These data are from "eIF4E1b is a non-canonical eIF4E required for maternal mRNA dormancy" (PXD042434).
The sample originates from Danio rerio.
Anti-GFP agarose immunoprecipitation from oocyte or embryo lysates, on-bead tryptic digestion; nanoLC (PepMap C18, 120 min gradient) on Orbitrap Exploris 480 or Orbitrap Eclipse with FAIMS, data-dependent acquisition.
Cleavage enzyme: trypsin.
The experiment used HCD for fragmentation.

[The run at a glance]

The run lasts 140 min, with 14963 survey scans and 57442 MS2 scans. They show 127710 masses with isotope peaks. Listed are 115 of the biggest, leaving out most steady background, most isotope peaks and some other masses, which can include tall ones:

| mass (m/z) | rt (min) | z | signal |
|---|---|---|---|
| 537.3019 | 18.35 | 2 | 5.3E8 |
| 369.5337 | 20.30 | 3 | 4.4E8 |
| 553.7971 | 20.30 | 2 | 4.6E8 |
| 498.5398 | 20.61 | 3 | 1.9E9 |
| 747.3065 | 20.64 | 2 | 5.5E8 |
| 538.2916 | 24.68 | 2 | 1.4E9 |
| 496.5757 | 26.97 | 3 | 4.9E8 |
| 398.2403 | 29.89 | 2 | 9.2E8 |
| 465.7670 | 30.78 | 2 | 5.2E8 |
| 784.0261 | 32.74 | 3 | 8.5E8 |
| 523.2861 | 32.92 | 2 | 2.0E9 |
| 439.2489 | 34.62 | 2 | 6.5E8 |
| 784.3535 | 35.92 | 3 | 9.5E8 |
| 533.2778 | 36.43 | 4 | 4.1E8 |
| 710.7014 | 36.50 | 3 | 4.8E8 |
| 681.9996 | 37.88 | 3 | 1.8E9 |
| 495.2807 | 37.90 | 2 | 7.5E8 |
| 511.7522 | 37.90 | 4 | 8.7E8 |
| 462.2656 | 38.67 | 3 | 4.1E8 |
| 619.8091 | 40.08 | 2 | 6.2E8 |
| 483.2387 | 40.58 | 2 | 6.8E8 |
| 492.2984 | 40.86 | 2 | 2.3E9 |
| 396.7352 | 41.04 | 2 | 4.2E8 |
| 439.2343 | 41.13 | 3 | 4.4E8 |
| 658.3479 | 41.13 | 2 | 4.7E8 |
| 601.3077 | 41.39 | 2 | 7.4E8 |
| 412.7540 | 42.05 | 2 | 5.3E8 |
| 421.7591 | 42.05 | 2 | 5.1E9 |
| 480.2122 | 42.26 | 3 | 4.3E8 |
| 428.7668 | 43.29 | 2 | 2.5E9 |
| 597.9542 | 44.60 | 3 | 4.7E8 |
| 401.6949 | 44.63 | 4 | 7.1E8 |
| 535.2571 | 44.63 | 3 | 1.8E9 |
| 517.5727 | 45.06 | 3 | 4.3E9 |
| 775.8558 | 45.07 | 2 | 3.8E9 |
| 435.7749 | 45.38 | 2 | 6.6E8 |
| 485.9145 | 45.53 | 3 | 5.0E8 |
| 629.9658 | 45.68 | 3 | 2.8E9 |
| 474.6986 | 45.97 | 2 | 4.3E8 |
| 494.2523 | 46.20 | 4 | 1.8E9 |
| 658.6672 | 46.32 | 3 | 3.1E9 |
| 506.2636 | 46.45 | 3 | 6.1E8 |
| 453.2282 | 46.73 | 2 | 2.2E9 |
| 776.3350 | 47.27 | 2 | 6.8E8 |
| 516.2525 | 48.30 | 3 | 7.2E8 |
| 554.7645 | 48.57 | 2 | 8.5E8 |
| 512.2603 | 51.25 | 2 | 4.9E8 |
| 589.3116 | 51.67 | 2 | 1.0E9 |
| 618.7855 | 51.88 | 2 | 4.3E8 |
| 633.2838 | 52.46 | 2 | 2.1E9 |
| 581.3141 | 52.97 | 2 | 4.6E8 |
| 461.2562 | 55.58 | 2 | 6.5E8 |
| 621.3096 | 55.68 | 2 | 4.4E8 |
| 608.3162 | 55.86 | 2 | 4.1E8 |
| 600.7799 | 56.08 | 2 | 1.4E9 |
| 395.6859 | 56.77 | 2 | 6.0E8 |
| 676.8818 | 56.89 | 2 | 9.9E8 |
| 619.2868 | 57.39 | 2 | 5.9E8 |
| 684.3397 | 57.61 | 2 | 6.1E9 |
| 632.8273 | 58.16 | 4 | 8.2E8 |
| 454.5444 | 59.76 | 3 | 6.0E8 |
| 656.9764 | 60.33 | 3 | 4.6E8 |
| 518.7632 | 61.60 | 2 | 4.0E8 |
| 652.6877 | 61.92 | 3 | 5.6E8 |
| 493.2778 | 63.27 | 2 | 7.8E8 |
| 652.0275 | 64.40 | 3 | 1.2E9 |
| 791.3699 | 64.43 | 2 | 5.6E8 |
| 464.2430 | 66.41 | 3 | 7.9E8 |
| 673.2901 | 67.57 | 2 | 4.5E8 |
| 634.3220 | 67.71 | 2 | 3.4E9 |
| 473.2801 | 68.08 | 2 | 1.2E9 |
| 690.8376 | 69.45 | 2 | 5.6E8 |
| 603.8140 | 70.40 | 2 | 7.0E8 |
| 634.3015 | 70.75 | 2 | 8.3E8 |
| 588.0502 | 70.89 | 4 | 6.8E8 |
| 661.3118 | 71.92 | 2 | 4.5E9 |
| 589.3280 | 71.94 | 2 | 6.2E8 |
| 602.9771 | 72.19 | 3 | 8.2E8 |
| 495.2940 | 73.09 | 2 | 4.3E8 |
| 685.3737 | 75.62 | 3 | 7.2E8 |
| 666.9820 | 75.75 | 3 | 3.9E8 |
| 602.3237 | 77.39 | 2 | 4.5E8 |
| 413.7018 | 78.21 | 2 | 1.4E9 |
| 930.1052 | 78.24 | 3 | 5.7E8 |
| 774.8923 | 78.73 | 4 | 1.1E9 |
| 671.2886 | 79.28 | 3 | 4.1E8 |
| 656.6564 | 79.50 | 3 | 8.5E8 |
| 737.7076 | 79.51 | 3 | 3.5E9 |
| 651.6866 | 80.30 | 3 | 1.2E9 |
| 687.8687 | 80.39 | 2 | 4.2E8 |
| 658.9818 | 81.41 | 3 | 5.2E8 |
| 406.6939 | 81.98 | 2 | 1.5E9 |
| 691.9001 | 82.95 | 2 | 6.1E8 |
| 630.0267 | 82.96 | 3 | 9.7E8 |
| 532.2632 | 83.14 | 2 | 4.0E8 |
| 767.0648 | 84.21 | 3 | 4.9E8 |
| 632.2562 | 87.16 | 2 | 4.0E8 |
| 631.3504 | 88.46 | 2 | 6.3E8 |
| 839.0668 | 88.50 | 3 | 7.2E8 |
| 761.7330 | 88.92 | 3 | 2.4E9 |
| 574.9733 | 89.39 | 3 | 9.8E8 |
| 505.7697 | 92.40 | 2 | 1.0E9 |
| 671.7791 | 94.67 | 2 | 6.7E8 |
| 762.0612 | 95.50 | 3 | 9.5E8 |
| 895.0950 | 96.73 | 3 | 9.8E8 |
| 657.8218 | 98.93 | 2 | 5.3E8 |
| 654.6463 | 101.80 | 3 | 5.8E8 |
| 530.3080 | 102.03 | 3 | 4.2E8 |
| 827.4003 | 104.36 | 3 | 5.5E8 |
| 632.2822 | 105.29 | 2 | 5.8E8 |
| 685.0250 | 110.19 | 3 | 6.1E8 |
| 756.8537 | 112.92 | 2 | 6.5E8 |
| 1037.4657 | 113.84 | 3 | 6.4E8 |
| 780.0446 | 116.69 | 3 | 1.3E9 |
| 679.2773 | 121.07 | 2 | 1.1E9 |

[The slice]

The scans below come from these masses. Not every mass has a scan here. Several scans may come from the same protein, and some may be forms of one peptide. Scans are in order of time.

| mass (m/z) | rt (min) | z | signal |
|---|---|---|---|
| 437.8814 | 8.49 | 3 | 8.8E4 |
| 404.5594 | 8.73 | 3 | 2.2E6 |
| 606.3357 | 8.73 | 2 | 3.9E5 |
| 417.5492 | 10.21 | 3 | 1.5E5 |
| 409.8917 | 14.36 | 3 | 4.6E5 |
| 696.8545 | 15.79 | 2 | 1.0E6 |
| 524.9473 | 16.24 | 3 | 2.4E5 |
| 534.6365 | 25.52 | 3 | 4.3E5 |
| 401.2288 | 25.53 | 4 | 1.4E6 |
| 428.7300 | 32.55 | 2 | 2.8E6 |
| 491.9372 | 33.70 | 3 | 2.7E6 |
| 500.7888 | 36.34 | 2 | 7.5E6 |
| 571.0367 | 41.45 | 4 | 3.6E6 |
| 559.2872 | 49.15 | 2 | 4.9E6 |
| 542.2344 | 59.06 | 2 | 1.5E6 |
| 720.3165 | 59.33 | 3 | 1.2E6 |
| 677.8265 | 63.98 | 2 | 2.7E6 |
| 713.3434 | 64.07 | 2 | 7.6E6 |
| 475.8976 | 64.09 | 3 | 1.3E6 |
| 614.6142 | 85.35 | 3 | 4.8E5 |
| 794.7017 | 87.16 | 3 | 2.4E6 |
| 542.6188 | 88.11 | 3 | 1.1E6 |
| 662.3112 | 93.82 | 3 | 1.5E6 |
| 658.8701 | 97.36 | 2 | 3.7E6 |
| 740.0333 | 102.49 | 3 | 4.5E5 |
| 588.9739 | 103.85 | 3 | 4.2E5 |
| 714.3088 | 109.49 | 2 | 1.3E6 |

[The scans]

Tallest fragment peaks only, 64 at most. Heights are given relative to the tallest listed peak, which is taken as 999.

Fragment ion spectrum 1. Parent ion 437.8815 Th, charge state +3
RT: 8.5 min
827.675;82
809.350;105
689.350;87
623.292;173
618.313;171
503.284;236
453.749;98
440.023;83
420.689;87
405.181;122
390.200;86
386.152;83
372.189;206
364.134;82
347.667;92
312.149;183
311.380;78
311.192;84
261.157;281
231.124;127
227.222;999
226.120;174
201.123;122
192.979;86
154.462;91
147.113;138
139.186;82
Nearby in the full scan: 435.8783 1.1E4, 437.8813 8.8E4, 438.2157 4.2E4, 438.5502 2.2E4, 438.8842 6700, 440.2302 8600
Candidate: KHQGGDADLENK [almost certain]
Interpreted peaks:
147.113 y1+
261.157 y2+
312.149 b6++
347.667 b7++
372.189 y3-H2O+
390.200 y3+
405.181 b8++
503.284 y4+
618.313 y5+
623.292 b6+
689.350 y6+
809.350 b8+

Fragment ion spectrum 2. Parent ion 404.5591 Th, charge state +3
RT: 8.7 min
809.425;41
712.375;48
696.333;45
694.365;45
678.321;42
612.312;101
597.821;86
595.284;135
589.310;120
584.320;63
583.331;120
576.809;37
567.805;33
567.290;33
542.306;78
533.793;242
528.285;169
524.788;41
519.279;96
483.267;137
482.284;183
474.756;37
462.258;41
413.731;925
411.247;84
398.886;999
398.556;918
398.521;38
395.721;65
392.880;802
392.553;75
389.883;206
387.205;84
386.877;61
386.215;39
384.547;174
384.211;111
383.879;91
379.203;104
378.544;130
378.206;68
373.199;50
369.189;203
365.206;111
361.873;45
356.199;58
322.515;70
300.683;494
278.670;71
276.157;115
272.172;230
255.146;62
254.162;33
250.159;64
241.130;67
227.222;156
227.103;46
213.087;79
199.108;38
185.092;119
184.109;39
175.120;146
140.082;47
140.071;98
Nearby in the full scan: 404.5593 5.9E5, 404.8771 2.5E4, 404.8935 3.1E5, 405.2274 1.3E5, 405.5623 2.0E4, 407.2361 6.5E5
Candidate: QTRPETARPR [almost certain]
Interpreted peaks:
175.120 y1+
199.108 internal-PE-CO
213.087 b2-NH3+
227.103 internal-PE
250.159 y4++
254.162 y2-H2O+
255.146 y2-NH3+
272.172 y2+
276.157 y7+++
300.683 y5++
356.199 y6-H2O++
361.873 y9+++
365.206 y6++
369.189 b3-NH3+
386.215 b3+
398.556 p-H2O+++
398.886 p-NH3+++
411.247 y3-NH3+
413.731 y7++
482.284 y4-NH3+
483.267 b4+
519.279 b9++
533.793 y9-NH3++
542.306 y9++
583.331 y5-NH3+
584.320 a5+
595.284 b5-NH3+
612.312 b5+
696.333 b6-NH3+
712.375 y6-NH3+
809.425 y7-NH3+

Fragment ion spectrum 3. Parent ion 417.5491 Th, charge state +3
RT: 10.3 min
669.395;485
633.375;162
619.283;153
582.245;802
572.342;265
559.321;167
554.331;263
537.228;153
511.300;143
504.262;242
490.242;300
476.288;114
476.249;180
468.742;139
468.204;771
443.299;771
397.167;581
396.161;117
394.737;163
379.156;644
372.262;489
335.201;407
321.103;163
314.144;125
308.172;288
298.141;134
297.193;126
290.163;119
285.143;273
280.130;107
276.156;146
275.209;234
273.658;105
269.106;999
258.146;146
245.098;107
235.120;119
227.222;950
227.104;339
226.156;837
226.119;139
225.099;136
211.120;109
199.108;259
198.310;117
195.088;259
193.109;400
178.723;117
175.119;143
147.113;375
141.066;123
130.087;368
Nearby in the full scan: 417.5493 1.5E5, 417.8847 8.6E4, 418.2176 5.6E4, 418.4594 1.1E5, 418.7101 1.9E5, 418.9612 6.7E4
Candidate: HMQANPEAPKK [almost certain]
Interpreted peaks:
130.087 y1-NH3+
147.113 y1+
199.108 internal-PE-CO
226.156 internal-PK
227.104 internal-PE
269.106 b2+
275.209 y2+
280.130 internal-PEA-H2O
297.193 internal-APK
298.141 internal-PEA
335.201 y6++
372.262 y3+
379.156 b3-H2O+
396.161 b7-NH3++
397.167 b3+
443.299 y4+
468.204 b4+
554.331 y5-H2O+
572.342 y5+
582.245 b5+
669.395 y6+

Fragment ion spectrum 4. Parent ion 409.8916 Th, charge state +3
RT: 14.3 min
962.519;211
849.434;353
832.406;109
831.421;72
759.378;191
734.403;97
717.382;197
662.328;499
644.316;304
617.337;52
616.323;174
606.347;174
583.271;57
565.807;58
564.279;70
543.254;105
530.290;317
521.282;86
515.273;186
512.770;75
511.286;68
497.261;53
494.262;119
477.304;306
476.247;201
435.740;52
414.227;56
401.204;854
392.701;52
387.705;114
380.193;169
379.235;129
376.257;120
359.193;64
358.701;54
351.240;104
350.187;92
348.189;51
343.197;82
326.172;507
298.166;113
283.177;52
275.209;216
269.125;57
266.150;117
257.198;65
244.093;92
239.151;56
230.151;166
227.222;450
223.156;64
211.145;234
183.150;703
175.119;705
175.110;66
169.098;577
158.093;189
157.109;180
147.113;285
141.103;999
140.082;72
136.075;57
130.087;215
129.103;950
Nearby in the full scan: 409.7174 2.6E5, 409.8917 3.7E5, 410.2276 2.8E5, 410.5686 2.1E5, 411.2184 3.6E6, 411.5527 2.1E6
Candidate: PAPIDQETTKK [almost certain]
Interpreted peaks:
129.103 y1-H2O+
130.087 y1-NH3+
141.103 a2+
147.113 y1+
169.098 b2+
230.151 y4-H2O++
257.198 y2-H2O+
266.150 b3+
275.209 y2+
326.172 internal-PID
351.240 a4+
358.701 y6-H2O++
359.193 y6-NH3++
376.257 y3+
379.235 b4+
476.247 b5-H2O+
477.304 y4+
494.262 b5+
521.282 y9-H2O++
530.290 y9++
565.807 y10++
583.271 internal-PIDQE
606.347 y5+
717.382 y6-NH3+
734.403 y6+
831.421 y7-H2O+
832.406 y7-NH3+
849.434 y7+
962.519 y8+

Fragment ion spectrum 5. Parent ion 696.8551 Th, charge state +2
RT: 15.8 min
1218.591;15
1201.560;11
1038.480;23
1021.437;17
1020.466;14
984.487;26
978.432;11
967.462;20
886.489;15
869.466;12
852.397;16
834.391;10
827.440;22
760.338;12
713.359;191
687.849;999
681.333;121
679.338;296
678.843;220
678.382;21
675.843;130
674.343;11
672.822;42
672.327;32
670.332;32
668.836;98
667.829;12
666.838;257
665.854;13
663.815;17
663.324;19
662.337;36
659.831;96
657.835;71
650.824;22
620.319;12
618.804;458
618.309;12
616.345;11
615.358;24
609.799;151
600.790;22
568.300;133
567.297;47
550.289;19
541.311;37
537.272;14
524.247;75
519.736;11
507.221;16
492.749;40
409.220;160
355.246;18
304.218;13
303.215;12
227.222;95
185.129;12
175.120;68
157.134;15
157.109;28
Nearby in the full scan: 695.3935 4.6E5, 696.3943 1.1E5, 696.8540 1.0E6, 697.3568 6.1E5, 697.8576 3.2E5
Candidate: LAR(+14.02)GEGDRDAYR [highly likely]
Interpreted peaks:
157.109 y1-H2O+
157.134 a2+
175.120 y1+
185.129 b2+
355.246 b3+
409.220 y3+
492.749 b9++
507.221 y4-NH3+
519.736 y9++
524.247 y4+
541.311 b5+
600.790 b11-H2O++
609.799 b11++
662.337 y5-H2O+
663.324 y5-NH3+
687.849 p-H2O++
713.359 b7+
834.391 y7-H2O+
852.397 y7+
869.466 b8+
967.462 b9-NH3+
984.487 b9+
1021.437 y9-NH3+
1201.560 b11-NH3+
1218.591 b11+

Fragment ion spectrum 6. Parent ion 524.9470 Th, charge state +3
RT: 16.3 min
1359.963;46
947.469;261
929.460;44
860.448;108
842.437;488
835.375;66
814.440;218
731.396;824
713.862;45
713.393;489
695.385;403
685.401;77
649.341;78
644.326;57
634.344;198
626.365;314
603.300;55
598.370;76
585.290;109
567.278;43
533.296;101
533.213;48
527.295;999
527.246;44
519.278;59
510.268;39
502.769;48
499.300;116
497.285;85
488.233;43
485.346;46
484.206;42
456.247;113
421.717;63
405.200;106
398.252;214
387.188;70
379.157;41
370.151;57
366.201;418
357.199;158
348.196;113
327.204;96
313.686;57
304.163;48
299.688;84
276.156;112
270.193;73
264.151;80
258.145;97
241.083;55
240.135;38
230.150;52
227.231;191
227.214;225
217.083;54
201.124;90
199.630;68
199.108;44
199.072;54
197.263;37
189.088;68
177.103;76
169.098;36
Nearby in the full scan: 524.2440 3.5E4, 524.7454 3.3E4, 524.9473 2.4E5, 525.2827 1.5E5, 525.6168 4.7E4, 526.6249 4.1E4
Candidate: RIQEVSEPTKEEK [almost certain]
Interpreted peaks:
189.088 internal-SE-CO
199.072 internal-SE-H2O
199.108 internal-PT
199.630 b3++
217.083 internal-SE
230.150 internal-TK
258.145 y2-H2O+
264.151 b4++
270.193 b2+
276.156 y2+
313.686 b5++
327.204 internal-PTK
348.196 b6-H2O++
357.199 b6++
366.201 y6++
387.188 y3-H2O+
398.252 b3+
405.200 y3+
421.717 b7++
456.247 internal-EPTK
488.233 internal-TKEE
499.300 a4+
510.268 b4-NH3+
519.278 p-NH3+++
527.295 b4+
533.296 y4+
585.290 internal-PTKEE
598.370 a5+
626.365 b5+
634.344 y5+
649.341 b11++
685.401 a6+
695.385 b6-H2O+
713.393 b6+
713.862 b12++
731.396 y6+
814.440 a7+
842.437 b7+
860.448 y7+
929.460 y8-H2O+
947.469 y8+

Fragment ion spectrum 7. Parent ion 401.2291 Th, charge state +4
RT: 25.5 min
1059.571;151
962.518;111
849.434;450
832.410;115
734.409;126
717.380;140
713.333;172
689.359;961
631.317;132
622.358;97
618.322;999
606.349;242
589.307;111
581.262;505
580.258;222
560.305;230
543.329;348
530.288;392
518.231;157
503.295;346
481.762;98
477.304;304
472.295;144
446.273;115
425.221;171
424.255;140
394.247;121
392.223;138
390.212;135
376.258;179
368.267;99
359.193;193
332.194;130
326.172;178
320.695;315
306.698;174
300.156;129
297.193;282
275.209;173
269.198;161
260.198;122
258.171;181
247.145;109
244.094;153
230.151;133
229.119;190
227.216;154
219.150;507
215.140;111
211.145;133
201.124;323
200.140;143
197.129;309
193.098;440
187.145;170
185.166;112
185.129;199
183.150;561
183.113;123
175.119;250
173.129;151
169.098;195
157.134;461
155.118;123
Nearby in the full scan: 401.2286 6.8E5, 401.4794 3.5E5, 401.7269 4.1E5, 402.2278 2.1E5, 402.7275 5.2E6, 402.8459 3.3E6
Compared with scan 4, this peptide measures about 374.23 Da heavier. The peaks in common include scan 4's y2+, y3+, y4+, y5+, y6+, y7+, y8+ and y9++. Shifted by that mass: that scan's b2+ to 543.329 (b5+ here).
Candidate: FVKPAPIDQETTKK [almost certain]
Interpreted peaks:
219.150 a2+
230.151 y4-H2O++
247.145 b2+
275.209 y2+
297.193 internal-KPA
320.695 b6++
326.172 internal-PID
359.193 y6-NH3++
376.258 y3+
394.247 internal-KPAP
425.221 y7++
472.295 b4+
477.304 y4+
481.762 y8++
530.288 y9++
543.329 b5+
606.349 y5+
717.380 y6-NH3+
734.409 y6+
832.410 y7-NH3+
849.434 y7+
962.518 y8+
1059.571 y9+

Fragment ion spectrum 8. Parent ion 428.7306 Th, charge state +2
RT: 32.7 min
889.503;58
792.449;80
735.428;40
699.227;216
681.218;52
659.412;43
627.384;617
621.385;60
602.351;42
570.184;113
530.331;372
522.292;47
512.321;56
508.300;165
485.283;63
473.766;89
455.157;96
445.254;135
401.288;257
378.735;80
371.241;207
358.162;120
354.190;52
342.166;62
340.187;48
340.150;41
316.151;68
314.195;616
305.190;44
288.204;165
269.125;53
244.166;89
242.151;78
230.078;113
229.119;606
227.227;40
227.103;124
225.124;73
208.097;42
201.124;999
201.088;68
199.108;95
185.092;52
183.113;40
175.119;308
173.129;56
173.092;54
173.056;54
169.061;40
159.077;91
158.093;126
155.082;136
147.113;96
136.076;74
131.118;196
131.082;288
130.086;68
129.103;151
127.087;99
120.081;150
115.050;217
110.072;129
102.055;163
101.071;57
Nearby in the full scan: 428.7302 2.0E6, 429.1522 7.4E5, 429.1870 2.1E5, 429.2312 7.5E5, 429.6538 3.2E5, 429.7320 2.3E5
Candidate: GGDPEIIR [almost certain]
Interpreted peaks:
102.055 E immonium
115.050 b2+
158.093 y1-NH3+
175.119 y1+
230.078 b3+
288.204 y2+
305.190 y5-H2O++
314.195 y5++
340.187 internal-PEI
401.288 y3+
512.321 y4-H2O+
530.331 y4+
627.384 y5+

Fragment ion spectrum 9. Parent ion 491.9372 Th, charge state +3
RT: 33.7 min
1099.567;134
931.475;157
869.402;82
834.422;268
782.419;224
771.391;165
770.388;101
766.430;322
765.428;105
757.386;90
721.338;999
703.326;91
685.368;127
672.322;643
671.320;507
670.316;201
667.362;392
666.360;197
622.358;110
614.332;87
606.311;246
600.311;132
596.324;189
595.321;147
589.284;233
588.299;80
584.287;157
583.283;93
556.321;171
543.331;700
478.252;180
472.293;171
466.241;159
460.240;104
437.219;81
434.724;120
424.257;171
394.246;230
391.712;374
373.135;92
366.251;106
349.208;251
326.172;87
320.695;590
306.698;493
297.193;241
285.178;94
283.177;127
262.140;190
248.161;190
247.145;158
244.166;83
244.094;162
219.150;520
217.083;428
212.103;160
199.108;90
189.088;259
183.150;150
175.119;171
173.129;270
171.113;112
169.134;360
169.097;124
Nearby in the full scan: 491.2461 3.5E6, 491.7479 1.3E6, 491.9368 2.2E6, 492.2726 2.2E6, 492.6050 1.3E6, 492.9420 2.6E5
Against scan 7, the neutral mass is about 128.10 Da lighter. The peaks in common include that scan's b2+, b4+, b5+ and b6++. Moved by the same mass: scan 7's y3+ to 248.161 (y2+ here), y4+ to 349.208 (y3+ here), y5+ to 478.252 (y4+ here), y6+ to 606.311 (y5+ here), y7+ to 721.338 (y6+ here).
Candidate: FVKPAPIDQETTK [almost certain]
Interpreted peaks:
219.150 a2+
247.145 b2+
248.161 y2+
297.193 internal-KPA
320.695 b6++
326.172 internal-PID
349.208 y3+
373.135 internal-DQE
394.246 internal-KPAP
460.240 y4-H2O+
466.241 y8++
472.293 b4+
478.252 y4+
543.331 b5+
588.299 y5-H2O+
589.284 y5-NH3+
606.311 y5+
614.332 y11++
703.326 y6-H2O+
721.338 y6+
834.422 y7+
931.475 y8+
1099.567 y10+

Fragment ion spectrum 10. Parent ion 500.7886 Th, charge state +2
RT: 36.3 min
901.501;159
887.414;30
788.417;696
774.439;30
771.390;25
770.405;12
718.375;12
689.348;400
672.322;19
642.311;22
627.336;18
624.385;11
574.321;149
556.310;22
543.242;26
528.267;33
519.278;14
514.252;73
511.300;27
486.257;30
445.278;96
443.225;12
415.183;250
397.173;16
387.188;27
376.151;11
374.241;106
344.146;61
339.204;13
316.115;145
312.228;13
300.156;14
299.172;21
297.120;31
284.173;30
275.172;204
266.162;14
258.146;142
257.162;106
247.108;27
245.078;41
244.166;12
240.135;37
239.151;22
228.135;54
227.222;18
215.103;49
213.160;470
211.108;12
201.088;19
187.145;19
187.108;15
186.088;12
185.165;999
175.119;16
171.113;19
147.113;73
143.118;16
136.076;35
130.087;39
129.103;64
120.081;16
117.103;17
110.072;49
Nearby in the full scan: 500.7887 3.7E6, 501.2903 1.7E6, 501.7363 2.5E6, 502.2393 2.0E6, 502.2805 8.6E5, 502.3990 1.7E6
Candidate: VLVDEAVQK [almost certain]
Interpreted peaks:
129.103 y1-H2O+
130.087 y1-NH3+
143.118 internal-AV-CO
147.113 y1+
171.113 internal-AV
185.165 a2+
187.108 internal-VD-CO
201.088 internal-EA
213.160 b2+
215.103 internal-VD
228.135 internal-VQ
245.078 internal-DE
257.162 y2-H2O+
258.146 y2-NH3+
275.172 y2+
299.172 internal-AVQ
300.156 internal-EAV
312.228 b3+
316.115 internal-DEA
344.146 internal-VDE
374.241 y3+
415.183 internal-VDEA
445.278 y4+
556.310 y5-H2O+
574.321 y5+
627.336 b6+
672.322 y6-NH3+
689.348 y6+
770.405 y7-H2O+
771.390 y7-NH3+
788.417 y7+
901.501 y8+

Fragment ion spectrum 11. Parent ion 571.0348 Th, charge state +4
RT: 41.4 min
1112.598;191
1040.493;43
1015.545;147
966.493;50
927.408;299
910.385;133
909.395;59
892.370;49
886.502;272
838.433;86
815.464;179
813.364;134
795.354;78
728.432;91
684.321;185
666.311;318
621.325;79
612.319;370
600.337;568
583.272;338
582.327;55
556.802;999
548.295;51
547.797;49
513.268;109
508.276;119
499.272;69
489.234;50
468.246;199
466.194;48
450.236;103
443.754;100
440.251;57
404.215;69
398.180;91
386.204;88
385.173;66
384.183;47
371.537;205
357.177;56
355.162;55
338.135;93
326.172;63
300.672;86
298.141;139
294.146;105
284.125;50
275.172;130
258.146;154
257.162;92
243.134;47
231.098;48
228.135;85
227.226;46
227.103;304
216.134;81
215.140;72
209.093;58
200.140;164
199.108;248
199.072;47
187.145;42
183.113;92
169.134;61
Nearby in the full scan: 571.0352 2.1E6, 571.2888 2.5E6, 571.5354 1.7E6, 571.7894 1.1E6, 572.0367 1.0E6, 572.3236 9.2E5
Candidate: not identified

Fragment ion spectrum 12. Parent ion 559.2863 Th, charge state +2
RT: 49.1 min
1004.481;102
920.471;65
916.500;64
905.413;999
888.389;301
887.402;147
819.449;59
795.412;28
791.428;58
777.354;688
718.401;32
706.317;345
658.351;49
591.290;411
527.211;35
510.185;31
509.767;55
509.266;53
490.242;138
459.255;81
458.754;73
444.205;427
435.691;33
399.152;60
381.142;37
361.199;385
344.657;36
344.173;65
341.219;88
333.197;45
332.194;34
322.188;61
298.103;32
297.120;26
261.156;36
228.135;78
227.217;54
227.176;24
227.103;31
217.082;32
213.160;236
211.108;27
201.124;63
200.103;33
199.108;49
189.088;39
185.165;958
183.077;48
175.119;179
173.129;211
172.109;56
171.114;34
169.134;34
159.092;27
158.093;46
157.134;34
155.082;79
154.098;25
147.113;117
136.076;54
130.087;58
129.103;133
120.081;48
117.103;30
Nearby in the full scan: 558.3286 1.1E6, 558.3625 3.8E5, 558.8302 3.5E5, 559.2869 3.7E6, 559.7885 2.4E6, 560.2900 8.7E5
Candidate: LVQADTEWR [almost certain]
Interpreted peaks:
158.093 y1-NH3+
159.092 W immonium
172.109 internal-QA-CO
175.119 y1+
185.165 a2+
189.088 internal-DT-CO
200.103 internal-QA
213.160 b2+
217.082 internal-DT
228.135 internal-VQ
341.219 b3+
344.173 y2-NH3+
344.657 y5-H2O++
361.199 y2+
444.205 y7-H2O++
490.242 y3+
591.290 y4+
706.317 y5+
777.354 y6+
887.402 y7-H2O+
888.389 y7-NH3+
905.413 y7+
1004.481 y8+

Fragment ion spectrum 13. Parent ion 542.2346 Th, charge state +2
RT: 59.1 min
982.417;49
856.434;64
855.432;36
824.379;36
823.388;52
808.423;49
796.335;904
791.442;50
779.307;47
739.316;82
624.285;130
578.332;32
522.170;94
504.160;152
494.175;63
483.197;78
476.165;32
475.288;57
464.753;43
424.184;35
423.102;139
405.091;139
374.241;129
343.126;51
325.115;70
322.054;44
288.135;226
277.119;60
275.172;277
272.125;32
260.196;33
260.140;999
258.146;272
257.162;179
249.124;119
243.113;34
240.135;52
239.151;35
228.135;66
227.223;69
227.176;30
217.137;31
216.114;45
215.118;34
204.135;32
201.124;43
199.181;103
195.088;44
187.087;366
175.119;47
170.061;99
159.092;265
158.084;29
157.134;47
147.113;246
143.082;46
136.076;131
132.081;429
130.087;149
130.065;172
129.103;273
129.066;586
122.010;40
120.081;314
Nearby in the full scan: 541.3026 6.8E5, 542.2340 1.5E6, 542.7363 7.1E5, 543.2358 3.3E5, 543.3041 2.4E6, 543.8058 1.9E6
Candidate: TWGDC[+45.9877]TVQK [highly likely]
Interpreted peaks:
129.103 y1-H2O+
130.087 y1-NH3+
147.113 y1+
159.092 W immonium
201.124 internal-TV
228.135 internal-VQ
257.162 y2-H2O+
258.146 y2-NH3+
260.140 a2+
275.172 y2+
288.135 b2+
322.054 internal-GDC[+45.9877]
374.241 y3+
423.102 internal-GDC[+45.9877]T
475.288 y4+
483.197 y8-NH3++
624.285 y5+
739.316 y6+
779.307 y7-NH3+
796.335 y7+
982.417 y8+

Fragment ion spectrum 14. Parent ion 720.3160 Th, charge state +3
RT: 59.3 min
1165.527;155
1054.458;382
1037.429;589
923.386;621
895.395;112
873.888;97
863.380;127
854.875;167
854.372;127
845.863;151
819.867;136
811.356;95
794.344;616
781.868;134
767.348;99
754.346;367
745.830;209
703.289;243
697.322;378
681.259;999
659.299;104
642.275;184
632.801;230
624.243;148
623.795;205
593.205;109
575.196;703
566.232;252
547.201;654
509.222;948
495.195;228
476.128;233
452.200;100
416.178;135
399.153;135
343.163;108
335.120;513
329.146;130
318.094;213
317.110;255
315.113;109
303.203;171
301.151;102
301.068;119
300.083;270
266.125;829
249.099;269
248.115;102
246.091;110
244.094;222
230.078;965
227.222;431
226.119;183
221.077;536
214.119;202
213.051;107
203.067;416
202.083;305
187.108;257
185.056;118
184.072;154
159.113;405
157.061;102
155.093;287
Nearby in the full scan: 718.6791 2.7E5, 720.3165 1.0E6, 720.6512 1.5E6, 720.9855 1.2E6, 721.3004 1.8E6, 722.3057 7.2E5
Candidate: HQGGDADLENKVENMSVNDS [almost certain]
Interpreted peaks:
159.113 internal-SV-CO
187.108 internal-SV
202.083 internal-ND-CO
203.067 y2-H2O+
214.119 internal-VN
221.077 y2+
230.078 internal-ND
244.094 internal-EN
246.091 internal-NM
248.115 b2-H2O+
249.099 b2-NH3+
266.125 b2+
301.151 internal-SVN
317.110 y3-H2O+
318.094 y3-NH3+
329.146 internal-VND
335.120 y3+
343.163 internal-VEN
416.178 y4-H2O+
495.195 b5+
566.232 b6+
623.795 b12-H2O++
632.801 b12++
681.259 b7+
697.322 b13++
745.830 b14-NH3++
754.346 b14++
794.344 b8+
811.356 b15-NH3++
819.867 b15++
854.372 b16-H2O++
854.875 b16-NH3++
863.380 b16++
895.395 a9+
923.386 b9+
1037.429 b10+
1165.527 b11+

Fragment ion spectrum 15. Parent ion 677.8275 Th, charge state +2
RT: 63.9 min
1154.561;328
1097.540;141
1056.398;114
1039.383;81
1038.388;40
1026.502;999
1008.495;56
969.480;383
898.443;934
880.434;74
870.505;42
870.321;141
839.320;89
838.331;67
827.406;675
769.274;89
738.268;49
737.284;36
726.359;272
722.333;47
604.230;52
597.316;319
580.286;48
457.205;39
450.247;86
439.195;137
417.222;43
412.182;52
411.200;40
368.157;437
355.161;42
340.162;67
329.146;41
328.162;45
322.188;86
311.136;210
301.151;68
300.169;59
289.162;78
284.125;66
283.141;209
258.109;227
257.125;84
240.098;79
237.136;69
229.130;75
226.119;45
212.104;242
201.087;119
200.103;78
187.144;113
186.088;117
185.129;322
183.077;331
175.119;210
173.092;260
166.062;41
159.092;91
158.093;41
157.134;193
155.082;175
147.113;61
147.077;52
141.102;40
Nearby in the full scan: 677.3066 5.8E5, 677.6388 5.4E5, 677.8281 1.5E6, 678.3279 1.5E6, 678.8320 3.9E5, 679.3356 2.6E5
Candidate: EAGAGAATEFQFR [almost certain]
Interpreted peaks:
158.093 y1-NH3+
173.092 a2+
175.119 y1+
183.077 b2-H2O+
186.088 internal-GAG
200.103 internal-AGA
201.087 b2+
240.098 b3-H2O+
257.125 internal-AGAG
258.109 b3+
301.151 a4+
311.136 b4-H2O+
322.188 y2+
329.146 b4+
368.157 b5-H2O+
439.195 b6-H2O+
450.247 y3+
457.205 b6+
580.286 y4-NH3+
597.316 y4+
726.359 y5+
827.406 y6+
880.434 y7-H2O+
898.443 y7+
969.480 y8+
1008.495 y9-H2O+
1026.502 y9+
1097.540 y10+
1154.561 y11+

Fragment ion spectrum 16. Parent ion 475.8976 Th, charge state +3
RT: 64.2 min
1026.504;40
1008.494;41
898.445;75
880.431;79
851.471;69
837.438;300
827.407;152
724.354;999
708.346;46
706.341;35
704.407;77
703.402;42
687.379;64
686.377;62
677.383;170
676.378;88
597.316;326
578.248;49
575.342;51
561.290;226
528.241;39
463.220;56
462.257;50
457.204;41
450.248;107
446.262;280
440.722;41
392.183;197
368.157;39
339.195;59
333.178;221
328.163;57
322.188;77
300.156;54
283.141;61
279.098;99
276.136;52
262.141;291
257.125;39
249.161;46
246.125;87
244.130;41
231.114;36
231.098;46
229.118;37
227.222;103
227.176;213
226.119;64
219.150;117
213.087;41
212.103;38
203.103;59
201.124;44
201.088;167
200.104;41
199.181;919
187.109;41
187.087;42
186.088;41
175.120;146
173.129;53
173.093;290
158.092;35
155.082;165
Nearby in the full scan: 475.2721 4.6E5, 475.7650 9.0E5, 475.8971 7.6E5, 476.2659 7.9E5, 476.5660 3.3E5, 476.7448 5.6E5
Compared with scan 15, this peptide measures about 71.03 Da heavier. The peaks in common include scan 15's y1+, y2+, y3+, y4+, y6+, y7+ and y9+. Shifted by that mass: that scan's b6+ to 528.241 (b7+ here).
Candidate: AEAGAGAATEFQFR [almost certain]
Interpreted peaks:
158.092 y1-NH3+
173.093 a2+
175.120 y1+
186.088 internal-GAG
200.104 internal-AGA
201.088 b2+
244.130 a3+
257.125 internal-AGAG
322.188 y2+
440.722 y7-H2O++
450.248 y3+
457.204 b6+
528.241 b7+
597.316 y4+
708.346 y5-H2O+
827.407 y6+
880.431 y7-H2O+
898.445 y7+
1008.494 y9-H2O+
1026.504 y9+
Further peaks fit a co-eluting peptide: LLYDLADK (2+), giving b2+ 227.176, y2+ 262.141, y3+ 333.178, y4+ 446.262, y5+ 561.290, y6+ 724.354, y7+ 837.438

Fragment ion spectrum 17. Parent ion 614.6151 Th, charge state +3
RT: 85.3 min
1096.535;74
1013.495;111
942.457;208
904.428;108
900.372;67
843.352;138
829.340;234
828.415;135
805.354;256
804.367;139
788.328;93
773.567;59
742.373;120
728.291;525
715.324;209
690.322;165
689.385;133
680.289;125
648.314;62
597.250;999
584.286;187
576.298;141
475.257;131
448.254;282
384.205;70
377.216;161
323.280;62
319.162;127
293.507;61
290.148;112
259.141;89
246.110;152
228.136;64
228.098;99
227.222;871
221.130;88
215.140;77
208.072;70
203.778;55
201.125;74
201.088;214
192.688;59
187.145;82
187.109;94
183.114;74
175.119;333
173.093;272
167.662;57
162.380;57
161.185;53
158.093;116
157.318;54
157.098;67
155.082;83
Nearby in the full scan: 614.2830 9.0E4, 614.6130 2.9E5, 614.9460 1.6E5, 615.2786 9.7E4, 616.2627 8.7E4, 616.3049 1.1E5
Candidate: AEFVHMLNATMC[+45.9877]ATTR [highly likely]
Interpreted peaks:
158.093 y1-NH3+
173.093 a2+
175.119 y1+
201.088 b2+
228.136 internal-LN
259.141 y2-NH3+
377.216 y3+
384.205 internal-FVH
448.254 y4+
584.286 b5+
597.250 y5+
715.324 b6+
728.291 y6+
828.415 b7+
829.340 y7+
900.372 y8+
942.457 b8+
1013.495 b9+
1096.535 b10-H2O+

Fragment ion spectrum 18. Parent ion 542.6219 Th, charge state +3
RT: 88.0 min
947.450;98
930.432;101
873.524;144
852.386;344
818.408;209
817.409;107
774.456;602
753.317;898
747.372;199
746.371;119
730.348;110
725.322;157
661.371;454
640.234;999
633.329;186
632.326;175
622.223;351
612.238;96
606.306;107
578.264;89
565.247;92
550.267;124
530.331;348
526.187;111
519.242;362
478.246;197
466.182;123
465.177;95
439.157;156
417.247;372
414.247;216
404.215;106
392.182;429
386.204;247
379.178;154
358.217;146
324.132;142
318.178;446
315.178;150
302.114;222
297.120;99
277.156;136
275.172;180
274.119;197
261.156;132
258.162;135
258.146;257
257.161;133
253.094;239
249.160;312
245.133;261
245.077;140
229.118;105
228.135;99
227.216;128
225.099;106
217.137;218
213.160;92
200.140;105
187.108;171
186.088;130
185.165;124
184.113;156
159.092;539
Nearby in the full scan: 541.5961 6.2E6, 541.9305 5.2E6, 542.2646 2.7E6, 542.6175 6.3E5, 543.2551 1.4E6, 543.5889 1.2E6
Candidate: none found
A peptide near this m/z would explain some peaks: IYDWVEANLDEQK (3+), giving y2+ 275.172, b2+ 277.156, b3+ 392.182, y3+ 404.215, y4+ 519.242, b4+ 578.264, y5+ 632.326, y6+ 746.371, y7+ 817.409

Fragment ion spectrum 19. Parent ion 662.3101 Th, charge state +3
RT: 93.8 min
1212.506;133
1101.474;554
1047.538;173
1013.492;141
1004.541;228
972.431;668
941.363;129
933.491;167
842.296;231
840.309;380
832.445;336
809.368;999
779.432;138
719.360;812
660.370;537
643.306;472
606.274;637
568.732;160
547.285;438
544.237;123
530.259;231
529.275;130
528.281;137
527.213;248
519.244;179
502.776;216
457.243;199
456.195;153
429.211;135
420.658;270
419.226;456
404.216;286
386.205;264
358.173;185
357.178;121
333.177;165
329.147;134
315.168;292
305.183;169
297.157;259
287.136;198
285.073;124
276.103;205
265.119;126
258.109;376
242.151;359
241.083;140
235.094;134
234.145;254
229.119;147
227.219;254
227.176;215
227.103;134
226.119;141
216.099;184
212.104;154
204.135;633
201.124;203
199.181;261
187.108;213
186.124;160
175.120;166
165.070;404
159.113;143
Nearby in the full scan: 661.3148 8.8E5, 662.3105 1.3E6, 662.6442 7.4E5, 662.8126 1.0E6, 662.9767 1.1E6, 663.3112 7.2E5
Candidate: VSQAAADLQEYC[+45.9877]LQNASK [highly likely]
Interpreted peaks:
159.113 a2+
187.108 b2+
201.124 internal-DL-CO
216.099 internal-SQ
229.119 internal-DL
234.145 y2+
242.151 internal-LQ
258.109 internal-QE
287.136 internal-SQA
297.157 b3-H2O+
305.183 y3+
315.168 b3+
329.147 internal-AAAD
357.178 internal-DLQ
358.173 internal-SQAA
386.205 b4+
419.226 y4+
457.243 b5+
528.281 b6+
529.275 y5-H2O+
530.259 y5-NH3+
547.285 y5+
643.306 b7+
660.370 y6+
809.368 y7+
972.431 y8+
1013.492 b10+
1101.474 y9+
1212.506 y10-NH3+

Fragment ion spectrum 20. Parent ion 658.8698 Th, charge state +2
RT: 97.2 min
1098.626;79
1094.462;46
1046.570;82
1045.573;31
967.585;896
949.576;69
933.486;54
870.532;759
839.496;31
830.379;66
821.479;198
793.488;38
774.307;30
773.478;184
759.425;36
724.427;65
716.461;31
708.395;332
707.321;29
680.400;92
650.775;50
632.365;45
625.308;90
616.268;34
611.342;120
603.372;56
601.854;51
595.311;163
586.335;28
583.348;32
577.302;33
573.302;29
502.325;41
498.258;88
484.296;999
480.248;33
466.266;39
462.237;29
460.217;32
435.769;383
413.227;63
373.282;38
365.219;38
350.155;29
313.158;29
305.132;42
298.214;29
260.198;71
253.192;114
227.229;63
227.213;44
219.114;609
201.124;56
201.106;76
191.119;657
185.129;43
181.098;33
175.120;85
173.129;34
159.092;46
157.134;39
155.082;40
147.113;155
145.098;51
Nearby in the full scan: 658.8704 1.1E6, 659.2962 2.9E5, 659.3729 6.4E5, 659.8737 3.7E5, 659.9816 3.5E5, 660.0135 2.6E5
Candidate: AFMPPGLTEIIK [almost certain]
Interpreted peaks:
147.113 y1+
155.082 internal-PG
191.119 a2+
219.114 b2+
260.198 y2+
350.155 b3+
365.219 internal-PPGL
373.282 y3+
435.769 y8++
466.266 internal-PPGLT
484.296 y9++
498.258 internal-PGLTE
502.325 y4+
595.311 internal-PPGLTE
603.372 y5+
611.342 internal-PGLTEI
716.461 y6+
773.478 y7+
870.532 y8+
949.576 y9-H2O+
967.585 y9+
1098.626 y10+

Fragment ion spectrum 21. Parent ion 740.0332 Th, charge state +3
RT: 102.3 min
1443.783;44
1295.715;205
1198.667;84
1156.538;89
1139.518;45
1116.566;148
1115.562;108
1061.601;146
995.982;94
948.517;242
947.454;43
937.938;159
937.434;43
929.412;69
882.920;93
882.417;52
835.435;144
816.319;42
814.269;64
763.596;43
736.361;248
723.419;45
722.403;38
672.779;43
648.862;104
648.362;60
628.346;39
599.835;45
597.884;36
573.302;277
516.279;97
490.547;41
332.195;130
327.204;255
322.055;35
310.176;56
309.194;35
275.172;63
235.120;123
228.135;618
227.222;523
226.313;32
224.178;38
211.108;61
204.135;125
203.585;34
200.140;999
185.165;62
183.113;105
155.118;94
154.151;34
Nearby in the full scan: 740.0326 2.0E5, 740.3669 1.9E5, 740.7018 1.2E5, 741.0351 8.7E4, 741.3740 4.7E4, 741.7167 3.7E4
Candidate: NLVQC[+45.9877]GDFPHLLVYGPSGAGK [highly likely]
Interpreted peaks:
200.140 a2+
204.135 y2+
211.108 b2-NH3+
228.135 b2+
235.120 internal-PH
275.172 y3+
309.194 b3-H2O+
310.176 b3-NH3+
322.055 internal-C[+45.9877]GD
327.204 b3+
332.195 y4+
516.279 y6+
573.302 y7+
599.835 y12++
648.362 y13++
723.419 internal-PHLLVY
736.361 y8+
835.435 y9+
882.417 y17++
882.920 y17++ isotope
937.938 y18-NH3++
948.517 y10+
995.982 y19++
1061.601 y11+
1198.667 y12+
1295.715 y13+

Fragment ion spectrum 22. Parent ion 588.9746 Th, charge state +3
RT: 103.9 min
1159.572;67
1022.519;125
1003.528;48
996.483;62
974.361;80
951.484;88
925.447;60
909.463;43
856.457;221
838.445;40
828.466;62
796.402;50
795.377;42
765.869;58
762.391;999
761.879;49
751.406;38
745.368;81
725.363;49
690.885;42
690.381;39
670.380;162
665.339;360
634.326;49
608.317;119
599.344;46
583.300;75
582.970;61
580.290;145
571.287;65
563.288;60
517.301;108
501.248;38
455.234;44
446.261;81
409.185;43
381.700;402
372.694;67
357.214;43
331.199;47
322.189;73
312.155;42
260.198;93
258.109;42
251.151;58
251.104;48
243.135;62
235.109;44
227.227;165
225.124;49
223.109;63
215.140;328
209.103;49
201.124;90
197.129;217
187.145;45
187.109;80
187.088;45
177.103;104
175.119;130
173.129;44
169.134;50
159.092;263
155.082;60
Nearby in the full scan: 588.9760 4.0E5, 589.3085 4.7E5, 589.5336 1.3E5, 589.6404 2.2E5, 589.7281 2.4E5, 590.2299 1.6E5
Candidate: KLDLEAWFPGSQAFR [almost certain]
Interpreted peaks:
155.082 internal-PG
159.092 W immonium
175.119 y1+
215.140 internal-LE-CO
225.124 internal-LE-H2O
243.135 internal-LE
322.189 y2+
357.214 b3+
372.694 y7-H2O++
381.700 y7++
455.234 y8++
582.970 p-H2O+++
583.300 p-NH3+++
599.344 b5+
608.317 y5+
665.339 y6+
670.380 b6+
745.368 y7-NH3+
762.391 y7+
828.466 a7+
838.445 b7-H2O+
856.457 b7+
909.463 y8+
1003.528 b8+

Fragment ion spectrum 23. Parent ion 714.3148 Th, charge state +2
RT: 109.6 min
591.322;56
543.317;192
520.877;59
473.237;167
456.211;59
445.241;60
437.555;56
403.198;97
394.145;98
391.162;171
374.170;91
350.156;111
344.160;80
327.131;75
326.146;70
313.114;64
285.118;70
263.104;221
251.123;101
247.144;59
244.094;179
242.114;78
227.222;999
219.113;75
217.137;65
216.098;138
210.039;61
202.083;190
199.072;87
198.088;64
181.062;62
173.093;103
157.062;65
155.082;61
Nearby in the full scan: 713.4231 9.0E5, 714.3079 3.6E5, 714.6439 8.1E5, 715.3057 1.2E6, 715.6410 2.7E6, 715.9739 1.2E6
Candidate: no reliable match

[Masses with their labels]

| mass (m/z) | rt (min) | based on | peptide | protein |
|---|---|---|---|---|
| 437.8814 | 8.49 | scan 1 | KHQGGDADLENK | sars1 |
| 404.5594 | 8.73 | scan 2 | QTRPETARPR | rps10 |
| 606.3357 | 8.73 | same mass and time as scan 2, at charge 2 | QTRPETARPR | rps10 |
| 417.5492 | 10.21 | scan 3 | HMQANPEAPKK | rsu1 |
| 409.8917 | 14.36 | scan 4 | PAPIDQETTKK | sars1 |
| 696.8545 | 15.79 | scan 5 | LAR(+14.02)GEGDRDAYR | rps10 |
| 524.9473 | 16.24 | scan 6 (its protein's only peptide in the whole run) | RIQEVSEPTKEEK | sec62 (rests on one peptide) |
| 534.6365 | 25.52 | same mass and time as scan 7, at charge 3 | FVKPAPIDQETTKK | sars1 |
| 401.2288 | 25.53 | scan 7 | FVKPAPIDQETTKK | sars1 |
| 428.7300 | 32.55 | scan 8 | GGDPEIIR | sars1 |
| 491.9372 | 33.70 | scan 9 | FVKPAPIDQETTK | sars1 |
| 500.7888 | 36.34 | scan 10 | VLVDEAVQK | sars1 |
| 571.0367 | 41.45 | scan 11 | unknown | - |
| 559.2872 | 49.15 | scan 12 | LVQADTEWR | sars1 |
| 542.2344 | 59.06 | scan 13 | TWGDC[+45.9877]TVQK | sars1 |
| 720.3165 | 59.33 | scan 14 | HQGGDADLENKVENMSVNDS | sars1 |
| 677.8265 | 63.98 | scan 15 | EAGAGAATEFQFR | rps10 |
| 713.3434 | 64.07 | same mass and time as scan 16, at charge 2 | AEAGAGAATEFQFR | rps10 |
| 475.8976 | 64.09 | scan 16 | AEAGAGAATEFQFR | rps10 |
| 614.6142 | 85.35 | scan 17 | AEFVHMLNATMC[+45.9877]ATTR | sars1 |
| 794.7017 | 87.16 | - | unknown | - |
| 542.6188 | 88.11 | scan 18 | unknown | - |
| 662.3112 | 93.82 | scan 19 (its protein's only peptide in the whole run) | VSQAAADLQEYC[+45.9877]LQNASK | gng10 (rests on one peptide) |
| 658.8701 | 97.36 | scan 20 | AFMPPGLTEIIK | sars1 |
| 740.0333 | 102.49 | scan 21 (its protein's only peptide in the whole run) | NLVQC[+45.9877]GDFPHLLVYGPSGAGK | rfc3 (rests on one peptide) |
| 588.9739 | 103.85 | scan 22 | KLDLEAWFPGSQAFR | sars1 |
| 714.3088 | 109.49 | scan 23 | unknown | - |

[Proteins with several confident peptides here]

- Scans 1, 4, 7, 8, 9, 10, 12, 13, 14, 17, 20 and 22: 12 peptides of Serine--tRNA ligase, cytoplasmic (sars1, Q6DRC0). These scans cover residues 13-20, 36-44, 108-116, 158-166, 376-390, 420-435, 458-483 and 495-515 of its 515 residues.
- Scans 2, 5, 15 and 16: 4 peptides of Ribosomal protein S10 (rps10, Q7T1J9). These scans cover residues 97-106, 118-129 and 141-154 of its 166 residues.